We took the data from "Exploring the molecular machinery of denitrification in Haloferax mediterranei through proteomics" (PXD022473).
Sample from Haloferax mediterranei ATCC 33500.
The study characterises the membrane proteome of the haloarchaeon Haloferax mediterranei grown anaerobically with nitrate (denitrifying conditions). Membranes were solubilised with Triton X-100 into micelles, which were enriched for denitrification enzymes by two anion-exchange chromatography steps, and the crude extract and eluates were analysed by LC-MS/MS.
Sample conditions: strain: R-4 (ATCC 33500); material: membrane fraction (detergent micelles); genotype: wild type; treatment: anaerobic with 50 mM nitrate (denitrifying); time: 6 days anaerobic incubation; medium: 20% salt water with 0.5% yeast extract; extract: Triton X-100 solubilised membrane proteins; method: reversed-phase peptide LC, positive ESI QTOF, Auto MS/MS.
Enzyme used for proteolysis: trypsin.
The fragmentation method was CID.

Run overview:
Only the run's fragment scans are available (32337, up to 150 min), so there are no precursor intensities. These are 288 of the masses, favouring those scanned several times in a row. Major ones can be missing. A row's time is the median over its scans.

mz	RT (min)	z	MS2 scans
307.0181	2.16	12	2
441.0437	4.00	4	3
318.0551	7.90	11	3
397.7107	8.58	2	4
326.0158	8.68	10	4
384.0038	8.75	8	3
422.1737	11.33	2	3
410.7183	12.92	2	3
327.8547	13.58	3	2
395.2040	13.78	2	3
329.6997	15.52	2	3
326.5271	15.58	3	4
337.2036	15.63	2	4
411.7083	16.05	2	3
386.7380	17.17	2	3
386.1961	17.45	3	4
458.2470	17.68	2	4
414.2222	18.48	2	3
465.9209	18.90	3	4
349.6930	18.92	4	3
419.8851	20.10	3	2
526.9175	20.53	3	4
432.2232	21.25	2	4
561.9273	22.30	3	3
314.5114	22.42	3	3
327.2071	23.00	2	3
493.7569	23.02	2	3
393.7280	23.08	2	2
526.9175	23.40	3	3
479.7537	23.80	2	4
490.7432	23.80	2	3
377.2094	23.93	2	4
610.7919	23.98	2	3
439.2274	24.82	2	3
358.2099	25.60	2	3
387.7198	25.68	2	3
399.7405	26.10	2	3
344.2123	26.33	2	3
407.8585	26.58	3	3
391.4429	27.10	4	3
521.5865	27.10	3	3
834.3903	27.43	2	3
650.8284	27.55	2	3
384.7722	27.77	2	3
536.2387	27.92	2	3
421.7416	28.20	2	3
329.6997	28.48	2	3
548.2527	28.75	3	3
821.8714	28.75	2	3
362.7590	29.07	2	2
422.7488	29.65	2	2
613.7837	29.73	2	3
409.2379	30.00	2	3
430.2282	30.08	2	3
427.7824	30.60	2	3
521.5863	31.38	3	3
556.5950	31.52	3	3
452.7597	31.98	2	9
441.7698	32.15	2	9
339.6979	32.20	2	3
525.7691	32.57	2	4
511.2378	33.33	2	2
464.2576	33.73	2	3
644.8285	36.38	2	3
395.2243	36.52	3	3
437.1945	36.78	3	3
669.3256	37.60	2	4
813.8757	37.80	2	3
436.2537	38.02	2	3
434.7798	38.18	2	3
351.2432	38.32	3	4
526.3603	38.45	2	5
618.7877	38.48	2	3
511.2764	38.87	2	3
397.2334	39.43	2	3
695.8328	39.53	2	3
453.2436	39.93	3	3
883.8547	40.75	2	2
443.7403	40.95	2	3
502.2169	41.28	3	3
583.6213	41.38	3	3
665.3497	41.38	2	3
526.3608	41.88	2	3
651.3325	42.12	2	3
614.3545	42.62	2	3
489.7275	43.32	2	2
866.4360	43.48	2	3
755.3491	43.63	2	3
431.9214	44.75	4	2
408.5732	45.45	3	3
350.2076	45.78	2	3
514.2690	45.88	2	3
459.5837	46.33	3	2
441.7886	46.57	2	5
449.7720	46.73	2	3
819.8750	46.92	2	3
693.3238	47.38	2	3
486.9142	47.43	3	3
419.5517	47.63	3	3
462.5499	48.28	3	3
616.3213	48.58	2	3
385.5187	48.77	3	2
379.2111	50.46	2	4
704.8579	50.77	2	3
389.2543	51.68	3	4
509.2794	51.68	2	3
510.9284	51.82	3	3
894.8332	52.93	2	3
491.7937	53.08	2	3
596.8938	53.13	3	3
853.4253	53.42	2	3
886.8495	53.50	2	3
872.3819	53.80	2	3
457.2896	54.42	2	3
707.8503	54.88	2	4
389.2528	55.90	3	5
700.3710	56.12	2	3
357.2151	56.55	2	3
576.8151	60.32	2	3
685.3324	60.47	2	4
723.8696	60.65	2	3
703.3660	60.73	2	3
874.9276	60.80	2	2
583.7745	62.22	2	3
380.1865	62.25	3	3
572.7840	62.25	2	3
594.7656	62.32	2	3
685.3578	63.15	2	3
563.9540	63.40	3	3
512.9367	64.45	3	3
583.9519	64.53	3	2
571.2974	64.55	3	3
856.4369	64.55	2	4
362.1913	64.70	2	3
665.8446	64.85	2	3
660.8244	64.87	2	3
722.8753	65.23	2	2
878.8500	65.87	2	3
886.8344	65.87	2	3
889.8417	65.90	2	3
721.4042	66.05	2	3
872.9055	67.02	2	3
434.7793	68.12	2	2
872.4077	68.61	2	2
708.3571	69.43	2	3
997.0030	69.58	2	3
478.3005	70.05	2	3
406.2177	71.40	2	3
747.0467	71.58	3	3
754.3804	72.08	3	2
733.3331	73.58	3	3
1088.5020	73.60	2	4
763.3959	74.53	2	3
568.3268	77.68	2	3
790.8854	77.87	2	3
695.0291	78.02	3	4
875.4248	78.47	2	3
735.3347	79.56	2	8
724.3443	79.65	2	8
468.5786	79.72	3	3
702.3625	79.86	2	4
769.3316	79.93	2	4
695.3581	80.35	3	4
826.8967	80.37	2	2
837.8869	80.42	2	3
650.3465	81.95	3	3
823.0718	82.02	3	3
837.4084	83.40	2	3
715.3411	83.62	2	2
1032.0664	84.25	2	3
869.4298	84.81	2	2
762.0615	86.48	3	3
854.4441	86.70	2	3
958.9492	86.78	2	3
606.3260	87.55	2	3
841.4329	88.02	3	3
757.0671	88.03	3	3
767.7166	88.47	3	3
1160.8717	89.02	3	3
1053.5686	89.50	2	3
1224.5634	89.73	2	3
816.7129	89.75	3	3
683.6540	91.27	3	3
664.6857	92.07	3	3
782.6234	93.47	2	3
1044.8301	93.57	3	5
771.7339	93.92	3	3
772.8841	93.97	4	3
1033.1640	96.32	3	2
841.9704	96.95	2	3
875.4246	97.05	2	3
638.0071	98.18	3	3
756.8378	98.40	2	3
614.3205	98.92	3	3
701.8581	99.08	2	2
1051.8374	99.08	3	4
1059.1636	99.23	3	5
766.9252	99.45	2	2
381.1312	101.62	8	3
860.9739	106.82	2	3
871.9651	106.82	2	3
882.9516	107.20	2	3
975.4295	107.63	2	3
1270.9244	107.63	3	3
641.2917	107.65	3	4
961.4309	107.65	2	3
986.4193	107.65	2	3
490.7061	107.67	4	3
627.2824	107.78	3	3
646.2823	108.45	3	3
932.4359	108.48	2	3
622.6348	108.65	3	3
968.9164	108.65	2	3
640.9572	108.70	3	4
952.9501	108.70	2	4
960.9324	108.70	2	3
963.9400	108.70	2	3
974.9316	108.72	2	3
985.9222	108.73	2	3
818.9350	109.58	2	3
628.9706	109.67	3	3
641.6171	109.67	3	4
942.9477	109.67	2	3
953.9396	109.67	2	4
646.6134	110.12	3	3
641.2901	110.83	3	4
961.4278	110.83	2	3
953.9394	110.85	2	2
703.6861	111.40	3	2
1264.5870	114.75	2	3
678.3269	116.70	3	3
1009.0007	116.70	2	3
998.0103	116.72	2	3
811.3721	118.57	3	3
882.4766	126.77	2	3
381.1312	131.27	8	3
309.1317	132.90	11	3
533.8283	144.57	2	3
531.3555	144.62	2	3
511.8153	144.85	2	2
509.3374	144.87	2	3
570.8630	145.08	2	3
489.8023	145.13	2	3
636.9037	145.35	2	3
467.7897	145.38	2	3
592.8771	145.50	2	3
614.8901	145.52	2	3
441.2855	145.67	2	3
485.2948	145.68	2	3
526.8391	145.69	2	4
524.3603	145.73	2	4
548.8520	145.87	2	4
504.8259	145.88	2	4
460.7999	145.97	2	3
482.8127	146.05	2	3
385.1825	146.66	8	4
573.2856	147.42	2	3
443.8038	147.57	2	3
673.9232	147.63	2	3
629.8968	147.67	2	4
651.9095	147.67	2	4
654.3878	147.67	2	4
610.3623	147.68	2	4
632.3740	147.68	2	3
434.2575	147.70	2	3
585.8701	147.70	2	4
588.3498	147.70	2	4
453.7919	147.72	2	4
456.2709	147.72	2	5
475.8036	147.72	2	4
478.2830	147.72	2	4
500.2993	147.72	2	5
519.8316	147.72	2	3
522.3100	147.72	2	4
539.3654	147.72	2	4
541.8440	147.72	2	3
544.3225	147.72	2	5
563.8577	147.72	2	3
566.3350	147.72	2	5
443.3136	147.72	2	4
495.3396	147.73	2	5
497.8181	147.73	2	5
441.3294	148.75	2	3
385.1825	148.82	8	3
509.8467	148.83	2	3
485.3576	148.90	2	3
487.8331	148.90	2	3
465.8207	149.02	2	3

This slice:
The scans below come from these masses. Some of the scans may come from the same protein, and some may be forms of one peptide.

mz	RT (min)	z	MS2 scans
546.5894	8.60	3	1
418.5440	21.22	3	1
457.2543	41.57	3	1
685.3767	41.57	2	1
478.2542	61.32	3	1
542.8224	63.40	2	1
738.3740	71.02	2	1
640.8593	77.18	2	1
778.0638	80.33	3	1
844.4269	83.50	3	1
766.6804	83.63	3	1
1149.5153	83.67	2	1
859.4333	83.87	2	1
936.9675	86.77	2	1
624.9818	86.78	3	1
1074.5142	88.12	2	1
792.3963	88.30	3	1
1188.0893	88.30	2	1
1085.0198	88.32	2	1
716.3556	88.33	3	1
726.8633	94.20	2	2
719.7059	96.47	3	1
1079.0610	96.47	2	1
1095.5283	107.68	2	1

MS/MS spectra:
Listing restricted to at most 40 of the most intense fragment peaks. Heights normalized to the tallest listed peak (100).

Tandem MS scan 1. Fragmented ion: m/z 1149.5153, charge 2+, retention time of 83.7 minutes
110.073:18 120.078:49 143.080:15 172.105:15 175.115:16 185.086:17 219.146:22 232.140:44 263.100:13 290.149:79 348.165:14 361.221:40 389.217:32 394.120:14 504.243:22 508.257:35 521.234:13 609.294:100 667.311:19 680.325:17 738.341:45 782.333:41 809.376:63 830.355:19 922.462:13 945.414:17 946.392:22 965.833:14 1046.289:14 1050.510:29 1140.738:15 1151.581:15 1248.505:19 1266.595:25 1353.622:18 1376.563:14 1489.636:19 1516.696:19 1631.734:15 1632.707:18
Assignment: AAFVDYDYSDTQIAETFEGR [99%]
Matched peaks:
Imm-F 120.078
b2 143.080
y2 232.140
b3 290.149
a4 361.221
b4 389.217
b5 504.243
y4 508.257
y5 609.294
b6 667.311
y6 738.341
b7 782.333
y7 809.376
y8 922.462
b8 945.414
y16-H2O^2 946.392
y9 1050.510
y10 1151.581
b11 1248.505
y11 1266.595
y12 1353.622
b12 1376.563
b13 1489.636
y13 1516.696
y14 1631.734

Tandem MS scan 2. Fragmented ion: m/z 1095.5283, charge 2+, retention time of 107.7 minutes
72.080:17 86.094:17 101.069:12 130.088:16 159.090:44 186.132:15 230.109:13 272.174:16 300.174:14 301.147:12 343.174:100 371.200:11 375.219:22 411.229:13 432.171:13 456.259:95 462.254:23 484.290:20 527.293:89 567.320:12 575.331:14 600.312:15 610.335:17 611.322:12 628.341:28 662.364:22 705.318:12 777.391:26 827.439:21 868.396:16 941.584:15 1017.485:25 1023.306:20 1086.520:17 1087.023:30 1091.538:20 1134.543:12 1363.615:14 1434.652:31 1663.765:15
Assignment: (+43.01)-LWLATQADNDEIDSLSDLK [90%]
Matched peaks:
Imm-L/I 86.094
Imm-Q 101.069
y1-NH3 130.088
Imm-W 159.090
int ATQ 301.147
b2 343.174
y3 375.219
b3 456.259
y4 462.254
b4 527.293
y5 575.331
b5-H2O 610.335
b5 628.341
y6 662.364
y7 777.391
b7 827.439
y18^2 1017.485
prec-H2O^2 1086.520
prec-NH3^2 1087.023
y10 1134.543
y12 1363.615
y13 1434.652
y15 1663.765

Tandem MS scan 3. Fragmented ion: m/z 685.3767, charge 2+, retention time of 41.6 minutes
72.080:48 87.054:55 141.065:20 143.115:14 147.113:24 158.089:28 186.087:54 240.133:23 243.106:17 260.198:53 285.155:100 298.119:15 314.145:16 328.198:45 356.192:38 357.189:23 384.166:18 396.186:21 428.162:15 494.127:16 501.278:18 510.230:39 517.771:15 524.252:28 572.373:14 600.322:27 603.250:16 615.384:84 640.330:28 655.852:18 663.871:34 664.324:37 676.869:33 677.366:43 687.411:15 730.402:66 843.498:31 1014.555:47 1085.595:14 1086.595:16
Assignment: VANAGNLDPSK(+43.01)IK [85%]
Matched peaks:
Imm-V 72.080
Imm-N 87.054
y1 147.113
int AN 186.087
int NAG 243.106
y2 260.198
b3 285.155
int ANAG 314.145
a4 328.198
b4 356.192
y6-NH3^2 357.189
b5-NH3 396.186
b6-NH3 510.230
y11^2 600.322
y5 615.384
b7 640.330
prec-NH3^2 676.869
prec-NH3^2+i 677.366
y6 730.402
y7 843.498
y9 1014.555
y10 1085.595
y10+i 1086.595

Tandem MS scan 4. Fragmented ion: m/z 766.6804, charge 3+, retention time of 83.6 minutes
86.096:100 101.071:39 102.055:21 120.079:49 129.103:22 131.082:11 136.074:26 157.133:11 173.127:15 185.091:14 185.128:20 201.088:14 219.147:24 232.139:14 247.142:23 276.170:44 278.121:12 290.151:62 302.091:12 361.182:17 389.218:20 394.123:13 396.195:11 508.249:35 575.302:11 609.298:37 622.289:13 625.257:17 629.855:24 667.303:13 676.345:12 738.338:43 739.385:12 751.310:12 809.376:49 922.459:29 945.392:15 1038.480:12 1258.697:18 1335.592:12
Same neutral mass as scan 1, at another charge and at about the same time. Recurring here: that scan's b4, b6, y2, y4, y5, y6, y7 and y8.
Assignment: AAFVDYDYSDTQIAETFEGR [99%]
Matched peaks:
Imm-L/I 86.096
Imm-Q 101.071
Imm-E 102.055
Imm-F 120.079
Imm-Y 136.074
int IA-CO 157.133
int IA 185.128
int FV-CO 219.147
y2 232.139
int FV 247.142
b3 290.151
y3 361.182
b4 389.218
int DYD 394.123
y4 508.249
y5 609.298
b6 667.303
y6 738.338
y7 809.376
y8 922.459
b8 945.392

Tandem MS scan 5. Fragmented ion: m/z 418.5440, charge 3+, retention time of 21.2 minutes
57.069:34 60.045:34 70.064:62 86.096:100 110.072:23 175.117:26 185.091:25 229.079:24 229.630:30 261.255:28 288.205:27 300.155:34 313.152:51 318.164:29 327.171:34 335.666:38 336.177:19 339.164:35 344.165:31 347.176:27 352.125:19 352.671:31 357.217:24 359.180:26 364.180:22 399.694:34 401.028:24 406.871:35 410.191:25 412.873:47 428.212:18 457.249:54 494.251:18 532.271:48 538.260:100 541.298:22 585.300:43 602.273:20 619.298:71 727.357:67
Assignment: IEHGTPSDEIR [99%]
Matched peaks:
Imm-S 60.045
Imm-P 70.064
Imm-L/I 86.096
Imm-H 110.072
y1 175.117
int PS 185.091
y2 288.205
b6^2 318.164
b7-H2O^2 352.671
b8-H2O^2 410.191
prec-NH3^3 412.873
y4 532.271
b5 538.260
y5-NH3 602.273
y5 619.298

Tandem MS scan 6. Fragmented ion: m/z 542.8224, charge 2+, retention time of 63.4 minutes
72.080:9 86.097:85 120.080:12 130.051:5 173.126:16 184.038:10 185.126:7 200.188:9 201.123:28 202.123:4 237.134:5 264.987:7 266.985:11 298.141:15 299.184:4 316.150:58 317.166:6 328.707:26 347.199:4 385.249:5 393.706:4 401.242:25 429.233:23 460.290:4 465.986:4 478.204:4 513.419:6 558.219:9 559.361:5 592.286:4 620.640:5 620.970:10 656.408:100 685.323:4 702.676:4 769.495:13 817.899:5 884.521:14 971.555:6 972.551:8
Assignment: LSDLPVLTAR [99%]
Matched peaks:
Imm-V 72.080
Imm-L/I 86.097
a2 173.126
b2 201.123
b3-H2O 298.141
b3 316.150
y6^2 328.707
y3 347.199
y7^2 385.249
a4 401.242
b4 429.233
y4 460.290
y5 559.361
y6 656.408
y7 769.495
y8 884.521
y9 971.555

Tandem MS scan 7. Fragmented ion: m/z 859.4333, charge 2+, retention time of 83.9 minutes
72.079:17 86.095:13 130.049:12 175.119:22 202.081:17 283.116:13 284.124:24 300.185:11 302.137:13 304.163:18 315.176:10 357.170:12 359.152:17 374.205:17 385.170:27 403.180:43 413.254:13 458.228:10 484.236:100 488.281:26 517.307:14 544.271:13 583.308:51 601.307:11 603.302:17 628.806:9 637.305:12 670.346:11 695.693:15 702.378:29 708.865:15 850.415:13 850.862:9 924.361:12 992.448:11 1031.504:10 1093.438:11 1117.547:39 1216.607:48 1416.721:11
Assignment: DSVTVVSNDVVDALER [99%]
Matched peaks:
Imm-V 72.079
Imm-L/I 86.095
y1 175.119
int SN 202.081
b3-H2O 284.124
b3 302.137
y2 304.163
b4-H2O 385.170
b4 403.180
b5-H2O 484.236
y4 488.281
b6-H2O 583.308
y5 603.302
b7-H2O 670.346
y6 702.378
y13^2 708.865
prec-H2O^2 850.415
y10 1117.547
y11 1216.607
y13 1416.721

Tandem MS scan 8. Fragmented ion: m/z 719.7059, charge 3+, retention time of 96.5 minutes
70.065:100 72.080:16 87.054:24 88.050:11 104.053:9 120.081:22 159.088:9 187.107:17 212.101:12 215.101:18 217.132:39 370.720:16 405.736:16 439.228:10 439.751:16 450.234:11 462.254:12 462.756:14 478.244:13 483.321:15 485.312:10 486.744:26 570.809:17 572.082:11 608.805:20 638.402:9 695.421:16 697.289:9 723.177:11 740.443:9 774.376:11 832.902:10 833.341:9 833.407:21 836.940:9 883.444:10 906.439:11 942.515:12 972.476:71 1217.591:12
Assignment: (+43.01)-IKVVWASNPFPTTSFTYR [20%] / IK(+43.01)VVWASNPFPTTSFTYR [15%]
Matched peaks (best match):
Imm-P 70.065
Imm-V 72.080
Imm-N 87.054
Imm-F 120.081
int NP 212.101
b6^2 370.720
b7-NH3^2 405.736
y3 439.228
b8-H2O^2 462.254
b8-NH3^2 462.756
b4 483.321
y8^2 486.744
y10^2 608.805
b6 740.443
y6 774.376
y8 972.476

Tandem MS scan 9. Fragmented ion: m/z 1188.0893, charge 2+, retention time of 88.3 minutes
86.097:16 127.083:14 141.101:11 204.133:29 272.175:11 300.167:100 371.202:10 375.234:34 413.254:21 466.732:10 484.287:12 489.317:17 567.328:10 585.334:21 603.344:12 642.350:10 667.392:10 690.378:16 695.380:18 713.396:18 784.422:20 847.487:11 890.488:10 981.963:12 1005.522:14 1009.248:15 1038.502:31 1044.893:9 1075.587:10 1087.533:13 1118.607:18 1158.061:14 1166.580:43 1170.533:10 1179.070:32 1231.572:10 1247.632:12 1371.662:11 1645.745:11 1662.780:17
Assignment: LWLATQADNDEIDSLSDLK(+43.01)GK [90%]
Matched peaks:
Imm-L/I 86.097
y2 204.133
a2 272.175
b2 300.167
y3 375.234
b3 413.254
b4 484.287
b5-H2O 567.328
b5 585.334
y5 603.344
y6 690.378
b6-H2O 695.380
b6 713.396
b7 784.422
y8 890.488
y18^2 981.963
y9 1005.522
y19^2 1038.502
y10 1118.607
prec-H2O^2 1179.070
y11 1247.632
y15-NH3 1645.745
y15 1662.780

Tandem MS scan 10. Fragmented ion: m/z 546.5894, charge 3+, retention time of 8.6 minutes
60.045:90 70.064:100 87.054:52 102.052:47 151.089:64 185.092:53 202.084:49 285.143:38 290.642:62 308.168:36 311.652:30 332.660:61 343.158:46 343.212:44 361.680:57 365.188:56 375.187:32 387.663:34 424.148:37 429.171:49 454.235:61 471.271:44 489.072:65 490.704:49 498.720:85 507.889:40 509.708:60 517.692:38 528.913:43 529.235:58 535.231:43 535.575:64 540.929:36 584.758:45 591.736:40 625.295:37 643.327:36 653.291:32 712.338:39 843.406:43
Assignment: VAHSEPSSNSGNQAPR [90%]
Matched peaks:
Imm-S 60.045
Imm-P 70.064
b3 308.168
y3 343.212
y7^2 365.188
y4-NH3 454.235
y4 471.271
b10^2 498.720
y6-NH3 625.295
y7-NH3 712.338
y8 843.406

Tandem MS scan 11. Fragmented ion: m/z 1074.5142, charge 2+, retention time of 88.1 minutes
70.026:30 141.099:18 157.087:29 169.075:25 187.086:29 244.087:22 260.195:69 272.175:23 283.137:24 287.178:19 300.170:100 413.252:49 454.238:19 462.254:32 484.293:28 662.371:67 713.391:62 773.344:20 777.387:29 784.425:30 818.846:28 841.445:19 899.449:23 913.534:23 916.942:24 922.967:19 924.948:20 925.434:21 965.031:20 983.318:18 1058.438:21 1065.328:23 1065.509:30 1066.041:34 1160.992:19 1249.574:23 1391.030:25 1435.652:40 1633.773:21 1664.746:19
Compared with scan 2, the neutral mass is about 42.03 Da lighter. Shared peaks include scan 2's y4, y6 and y7.
Assignment: LWLATQADN(+0.98)DEIDSLSDLK [80%]
Matched peaks:
y2 260.195
a2 272.175
b2 300.170
b3 413.252
y4 462.254
b4 484.293
y6 662.371
b6 713.391
y14-H2O^2 773.344
y7 777.387
b7 784.425
b8 899.449
y17^2 924.948
prec-H2O^2 1065.509
y11 1249.574
y13 1435.652
y15 1664.746

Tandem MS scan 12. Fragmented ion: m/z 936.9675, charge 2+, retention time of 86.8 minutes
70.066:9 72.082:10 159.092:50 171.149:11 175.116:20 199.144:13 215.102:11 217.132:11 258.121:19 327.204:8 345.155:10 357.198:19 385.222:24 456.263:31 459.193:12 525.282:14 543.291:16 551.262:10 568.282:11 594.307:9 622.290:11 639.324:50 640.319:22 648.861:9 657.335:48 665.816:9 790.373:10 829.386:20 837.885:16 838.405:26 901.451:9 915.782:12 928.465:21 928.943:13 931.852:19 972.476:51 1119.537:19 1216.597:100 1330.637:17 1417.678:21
Assignment: VVWASNPFPTTSFTYR [99%]
Matched peaks:
Imm-P 70.066
Imm-V 72.082
Imm-W 159.092
a2 171.149
y1 175.116
b2 199.144
int WA 258.121
int WAS 345.155
b3 385.222
b4 456.263
b5-H2O 525.282
b5 543.291
y9-H2O^2 551.262
y4-H2O 568.282
b6-H2O 639.324
b6 657.335
y11^2 665.816
y14-NH3^2 829.386
y14^2 837.885
b8 901.451
prec-NH3^2 928.465
y8 972.476
y9 1119.537
y10 1216.597
y11 1330.637
y12 1417.678

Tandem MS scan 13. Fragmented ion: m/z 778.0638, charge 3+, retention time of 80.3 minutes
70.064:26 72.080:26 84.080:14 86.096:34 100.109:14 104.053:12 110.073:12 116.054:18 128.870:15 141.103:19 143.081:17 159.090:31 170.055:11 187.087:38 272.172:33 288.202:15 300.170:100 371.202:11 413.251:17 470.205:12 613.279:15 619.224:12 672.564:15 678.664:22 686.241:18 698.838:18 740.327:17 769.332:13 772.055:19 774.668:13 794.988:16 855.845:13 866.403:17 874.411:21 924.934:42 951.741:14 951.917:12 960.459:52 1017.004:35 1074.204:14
Relative to scan 9, this peptide measures about 42.99 Da lighter. Recurring here: scan 9's b2 and b3. Moved by the same mass, divided by the ion's charge: that scan's y18^2 to 960.459, y19^2 to 1017.004.
Assignment: LWLATQADNDEIDSLSDLKGK [60%]
Matched peaks:
Imm-K-NH3 84.080
Imm-L/I 86.096
Imm-W 159.090
a2 272.172
b2 300.170
int WLA 371.202
b3 413.251
prec-H2O^3 772.055
y16^2 874.411
y17^2 924.934
y18^2 960.459
y19^2 1017.004

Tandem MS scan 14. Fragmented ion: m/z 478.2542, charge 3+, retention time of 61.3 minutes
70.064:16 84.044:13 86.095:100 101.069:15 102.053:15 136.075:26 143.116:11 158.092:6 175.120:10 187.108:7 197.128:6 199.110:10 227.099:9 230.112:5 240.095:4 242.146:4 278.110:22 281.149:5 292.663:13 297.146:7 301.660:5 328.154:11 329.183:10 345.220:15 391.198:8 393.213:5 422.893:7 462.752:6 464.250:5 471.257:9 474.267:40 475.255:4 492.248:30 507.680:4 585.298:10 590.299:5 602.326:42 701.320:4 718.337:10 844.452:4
Assignment: YNLTPEIQEGIR [99%]
Matched peaks:
Imm-P 70.064
Imm-E-H2O 84.044
Imm-L/I 86.095
Imm-Y 136.075
y1-NH3 158.092
y1 175.120
int TP 199.110
b2 278.110
y5-H2O^2 292.663
int NLT 329.183
y3 345.220
b3 391.198
y8-NH3^2 462.752
a4 464.250
y8^2 471.257
y4 474.267
b4 492.248
y5-NH3 585.298
y5 602.326
b6-NH3 701.320
b6 718.337
y7 844.452

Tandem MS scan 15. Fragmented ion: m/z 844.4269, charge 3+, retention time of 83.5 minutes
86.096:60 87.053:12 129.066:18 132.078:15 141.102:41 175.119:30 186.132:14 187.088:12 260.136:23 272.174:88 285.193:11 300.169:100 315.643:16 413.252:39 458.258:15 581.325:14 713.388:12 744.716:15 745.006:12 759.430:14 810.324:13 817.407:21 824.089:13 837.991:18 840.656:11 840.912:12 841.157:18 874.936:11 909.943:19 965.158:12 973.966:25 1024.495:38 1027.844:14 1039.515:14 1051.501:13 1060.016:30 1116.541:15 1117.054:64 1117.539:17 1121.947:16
Assignment: no confident match

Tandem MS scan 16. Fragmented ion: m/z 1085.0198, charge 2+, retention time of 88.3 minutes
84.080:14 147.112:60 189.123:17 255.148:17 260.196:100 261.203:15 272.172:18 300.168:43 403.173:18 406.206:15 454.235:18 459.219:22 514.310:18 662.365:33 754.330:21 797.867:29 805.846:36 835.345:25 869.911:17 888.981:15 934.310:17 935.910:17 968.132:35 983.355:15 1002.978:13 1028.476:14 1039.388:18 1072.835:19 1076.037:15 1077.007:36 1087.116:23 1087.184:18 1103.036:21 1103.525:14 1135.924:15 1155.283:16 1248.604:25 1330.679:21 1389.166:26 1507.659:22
Assignment: LWLATQADNDEIDSLSDLK + a sodium ion in place of a proton (+21.982 Da) (site open) [40%]
Matched peaks:
Imm-K-NH3 84.080
y1 147.112
y2 260.196
a2 272.172
b2 300.168
y6 662.365
y18^2 1028.476
y11 1248.604
b13 1507.659

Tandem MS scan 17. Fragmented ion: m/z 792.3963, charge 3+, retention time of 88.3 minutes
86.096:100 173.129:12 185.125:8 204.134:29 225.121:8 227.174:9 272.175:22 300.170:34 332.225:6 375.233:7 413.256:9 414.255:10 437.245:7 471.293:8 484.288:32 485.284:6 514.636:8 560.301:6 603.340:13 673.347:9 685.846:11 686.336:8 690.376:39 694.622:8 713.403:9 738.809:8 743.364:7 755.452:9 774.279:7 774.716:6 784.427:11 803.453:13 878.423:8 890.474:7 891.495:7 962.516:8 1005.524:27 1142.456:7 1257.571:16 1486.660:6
Same neutral mass as scan 9, at another charge and at about the same time. Recurring here: that scan's b4, b6, b7, y2, y3, y5, y6 and y9.
Assignment: LWLATQADNDEIDSLSDLK(+43.01)GK [90%]
Matched peaks:
Imm-L/I 86.096
y2 204.134
a2 272.175
b2 300.170
y3 375.233
b3 413.256
y8-NH3^2 437.245
y4-NH3 471.293
b4 484.288
y5 603.340
y6-NH3 673.347
y6 690.376
b6 713.403
b7 784.427
y7 803.453
y9 1005.524
b11 1257.571

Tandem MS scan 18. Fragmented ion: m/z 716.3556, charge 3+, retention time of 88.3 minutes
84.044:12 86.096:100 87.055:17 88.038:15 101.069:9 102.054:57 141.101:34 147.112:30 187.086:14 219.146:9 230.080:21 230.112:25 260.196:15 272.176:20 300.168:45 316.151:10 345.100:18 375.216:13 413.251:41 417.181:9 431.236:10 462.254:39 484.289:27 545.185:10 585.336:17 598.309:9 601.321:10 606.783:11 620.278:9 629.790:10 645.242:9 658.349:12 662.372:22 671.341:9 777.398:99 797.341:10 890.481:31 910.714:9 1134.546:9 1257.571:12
Against scan 2, this peptide measures about 43.00 Da lighter. Recurring here: that scan's y4, y6, y7 and y10. Moved by the same mass: scan 2's b3 to 413.251, b4 to 484.289, b5 to 585.336.
Assignment: LWLATQADNDEIDSLSDLK [99%]
Matched peaks:
Imm-E-H2O 84.044
Imm-L/I 86.096
Imm-N 87.055
Imm-D 88.038
Imm-Q 101.069
Imm-E 102.054
y1 147.112
int TQ 230.112
y2 260.196
a2 272.176
b2 300.168
int IDS 316.151
int DND 345.100
b3 413.251
y4 462.254
b4 484.289
b5 585.336
y6 662.372
y7 777.398
y8 890.481
y10 1134.546
b11 1257.571

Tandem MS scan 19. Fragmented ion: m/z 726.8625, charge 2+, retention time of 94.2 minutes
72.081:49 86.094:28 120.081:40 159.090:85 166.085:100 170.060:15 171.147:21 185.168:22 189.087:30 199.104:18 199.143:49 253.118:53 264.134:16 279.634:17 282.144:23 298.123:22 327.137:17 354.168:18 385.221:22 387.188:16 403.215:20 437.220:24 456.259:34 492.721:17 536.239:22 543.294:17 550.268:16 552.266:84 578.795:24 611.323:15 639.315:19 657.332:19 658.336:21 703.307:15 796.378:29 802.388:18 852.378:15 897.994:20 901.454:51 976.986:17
Relative to scan 12, the neutral mass is about 420.21 Da lighter. The peaks in common include that scan's b2, b3, b4, b5, b6 and b8. Moved by the same mass: scan 12's y8 to 552.266 (y5 here), y10 to 796.378 (y7 here).
Assignment: VVWASNPFPTTSF [99%]
Matched peaks:
Imm-V 72.081
Imm-F 120.081
Imm-W 159.090
y1 166.085
a2 171.147
int TS 189.087
b2 199.143
y2 253.118
y3 354.168
b3 385.221
int PTTS 387.188
b4 456.259
b5 543.294
y5 552.266
b6-H2O 639.315
b6 657.332
y7 796.378
b8 901.454

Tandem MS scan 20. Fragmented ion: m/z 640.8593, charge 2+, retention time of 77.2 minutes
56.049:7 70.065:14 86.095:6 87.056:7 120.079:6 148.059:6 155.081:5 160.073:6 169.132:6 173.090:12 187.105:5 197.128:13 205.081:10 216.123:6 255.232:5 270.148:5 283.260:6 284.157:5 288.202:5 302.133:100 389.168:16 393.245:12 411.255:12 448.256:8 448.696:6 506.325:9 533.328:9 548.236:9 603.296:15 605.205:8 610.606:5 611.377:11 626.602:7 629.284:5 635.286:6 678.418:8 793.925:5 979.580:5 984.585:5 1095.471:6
Assignment: TAPVPVITLSPGE [99%]
Matched peaks:
Imm-P 70.065
Imm-L/I 86.095
y1 148.059
b2-H2O 155.081
int PV-CO 169.132
b2 173.090
int PV 197.128
y2 205.081
b3 270.148
y3 302.133
y4 389.168
int PVPV 393.245
int PVIT 411.255
b5-H2O 448.256
y6 603.296
int PVITLS 611.377
b7 678.418
b10 979.580

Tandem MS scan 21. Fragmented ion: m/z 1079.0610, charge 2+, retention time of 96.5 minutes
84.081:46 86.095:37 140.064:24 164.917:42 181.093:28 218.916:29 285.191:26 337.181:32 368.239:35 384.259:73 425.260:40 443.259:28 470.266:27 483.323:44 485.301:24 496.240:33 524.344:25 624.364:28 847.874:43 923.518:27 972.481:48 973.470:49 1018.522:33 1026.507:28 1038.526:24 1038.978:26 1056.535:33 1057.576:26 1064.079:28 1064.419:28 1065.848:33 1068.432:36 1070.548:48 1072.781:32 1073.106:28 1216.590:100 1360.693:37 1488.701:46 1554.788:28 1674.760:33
Assignment: IK(+43.01)VVWASNPFPTTSFTYR [35%]
Matched peaks:
Imm-L/I 86.095
b2 285.191
b3 384.259
b4 483.323
b8-H2O 923.518
y8 972.481
prec-NH3^2 1070.548
y10 1216.590
y13 1488.701
b14-NH3 1554.788
y14 1674.760

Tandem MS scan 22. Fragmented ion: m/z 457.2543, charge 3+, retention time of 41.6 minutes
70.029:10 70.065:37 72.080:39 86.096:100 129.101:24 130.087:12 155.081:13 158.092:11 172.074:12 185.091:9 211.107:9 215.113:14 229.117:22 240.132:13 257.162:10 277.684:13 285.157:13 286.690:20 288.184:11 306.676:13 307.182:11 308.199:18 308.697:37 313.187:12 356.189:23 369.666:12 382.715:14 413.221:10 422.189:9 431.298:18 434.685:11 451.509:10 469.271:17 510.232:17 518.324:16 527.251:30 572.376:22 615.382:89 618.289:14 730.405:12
The same neutral mass as scan 3, in a different charge state and at about the same time. Shared peaks include that scan's b3, b4, y5 and y6.
Assignment: VANAGNLDPSK(+43.01)IK [85%] / VANAGNLDPSKIK(+43.01) [5%]
Matched peaks (best match):
Imm-P 70.065
Imm-V 72.080
Imm-L/I 86.096
y1-H2O 129.101
y1-NH3 130.087
int GN 172.074
int PS 185.091
int LD 229.117
a3 257.162
b3 285.157
y5^2 308.199
b4 356.189
b5 413.221
y3 431.298
b6-NH3 510.232
y4 518.324
b6 527.251
y5 615.382
y6 730.405

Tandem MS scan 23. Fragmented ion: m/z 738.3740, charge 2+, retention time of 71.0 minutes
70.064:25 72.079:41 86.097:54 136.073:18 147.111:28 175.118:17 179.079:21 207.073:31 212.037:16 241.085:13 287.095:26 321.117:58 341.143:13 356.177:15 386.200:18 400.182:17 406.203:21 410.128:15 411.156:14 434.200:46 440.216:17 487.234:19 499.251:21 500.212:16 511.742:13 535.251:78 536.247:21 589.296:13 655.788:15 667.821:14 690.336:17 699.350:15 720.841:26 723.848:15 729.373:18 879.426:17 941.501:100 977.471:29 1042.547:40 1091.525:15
Assignment: (+43.01)-YNLTPEIQEGIR [35%]
Matched peaks:
Imm-P 70.064
Imm-L/I 86.097
Imm-Y 136.073
y1 175.118
a1 179.079
b1 207.073
b2 321.117
a3 406.203
b3 434.200
b4 535.251
prec-H2O^2 729.373
y8 941.501
y9 1042.547

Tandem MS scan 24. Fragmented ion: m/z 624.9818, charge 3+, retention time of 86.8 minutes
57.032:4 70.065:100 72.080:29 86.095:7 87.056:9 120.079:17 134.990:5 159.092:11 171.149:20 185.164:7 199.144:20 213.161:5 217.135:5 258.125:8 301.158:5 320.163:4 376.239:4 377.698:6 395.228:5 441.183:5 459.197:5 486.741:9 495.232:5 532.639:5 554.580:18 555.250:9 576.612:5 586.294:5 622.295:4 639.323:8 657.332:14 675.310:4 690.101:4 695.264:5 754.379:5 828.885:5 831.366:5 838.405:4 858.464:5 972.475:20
Same neutral mass as scan 12, at another charge and at about the same time. Recurring here: that scan's b2, b6 and y8.
Assignment: VVWASNPFPTTSFTYR [90%]
Matched peaks:
Imm-P 70.065
Imm-V 72.080
Imm-N 87.056
Imm-F 120.079
Imm-W 159.092
a2 171.149
b2 199.144
int WA 258.125
int WASN 459.197
y8^2 486.741
y4 586.294
b6-H2O 639.323
b6 657.332
b7 754.379
y14-H2O^2 828.885
y8 972.475

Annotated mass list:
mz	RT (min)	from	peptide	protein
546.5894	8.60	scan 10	VAHSEPSSNSGNQAPR	phnD1
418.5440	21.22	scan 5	IEHGTPSDEIR	usp
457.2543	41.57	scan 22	VANAGNLDPSK(+43.01)IK (site uncertain)	phnD1
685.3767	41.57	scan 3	VANAGNLDPSK(+43.01)IK	phnD1
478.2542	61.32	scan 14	YNLTPEIQEGIR	phnD1
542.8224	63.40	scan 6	LSDLPVLTAR	usp
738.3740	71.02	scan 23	(+43.01)-YNLTPEIQEGIR (only a guess)	phnD1, if the peptide is right
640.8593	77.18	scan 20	TAPVPVITLSPGE	usp
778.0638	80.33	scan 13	LWLATQADNDEIDSLSDLKGK (uncertain)	phnD1, if the peptide is right
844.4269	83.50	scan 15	unassigned	-
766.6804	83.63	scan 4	AAFVDYDYSDTQIAETFEGR	phnD1
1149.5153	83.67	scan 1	AAFVDYDYSDTQIAETFEGR	phnD1
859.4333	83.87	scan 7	DSVTVVSNDVVDALER	usp
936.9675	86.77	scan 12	VVWASNPFPTTSFTYR	phnD1
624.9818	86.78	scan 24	VVWASNPFPTTSFTYR	phnD1
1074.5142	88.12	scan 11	LWLATQADN(+0.98)DEIDSLSDLK (uncertain)	phnD1, if the peptide is right
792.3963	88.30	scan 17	LWLATQADNDEIDSLSDLK(+43.01)GK	phnD1
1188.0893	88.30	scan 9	LWLATQADNDEIDSLSDLK(+43.01)GK	phnD1
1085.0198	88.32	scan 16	LWLATQADNDEIDSLSDLK with a sodium ion in place of a proton (+21.982 Da) (unlocalised) (only a guess)	phnD1, if the peptide is right
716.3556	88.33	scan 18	LWLATQADNDEIDSLSDLK	phnD1
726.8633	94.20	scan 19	VVWASNPFPTTSF	phnD1
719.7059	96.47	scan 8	(+43.01)-IKVVWASNPFPTTSFTYR (only a guess)	phnD1, if the peptide is right
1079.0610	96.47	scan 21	IK(+43.01)VVWASNPFPTTSFTYR (only a guess)	phnD1, if the peptide is right
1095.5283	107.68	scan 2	(+43.01)-LWLATQADNDEIDSLSDLK	phnD1

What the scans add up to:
- Scans 1, 2, 3, 4, 9, 10, 12, 14, 17, 18, 19, 22 and 24: 8 peptides of Phosphonate ABC transporter, periplasmic phosphonate-binding protein (phnD1, I3R6I7). These scans cover residues 206-226, 228-243 and 290-350 of its 383 residues. Scans 8, 11, 13, 16, 21 and 23 may belong here too.
- Scans 5, 6, 7 and 20: 4 peptides of Stress response protein (usp, I3RBA8). These scans cover residues 44-59, 129-138, 231-241 and 277-289 of its 289 residues.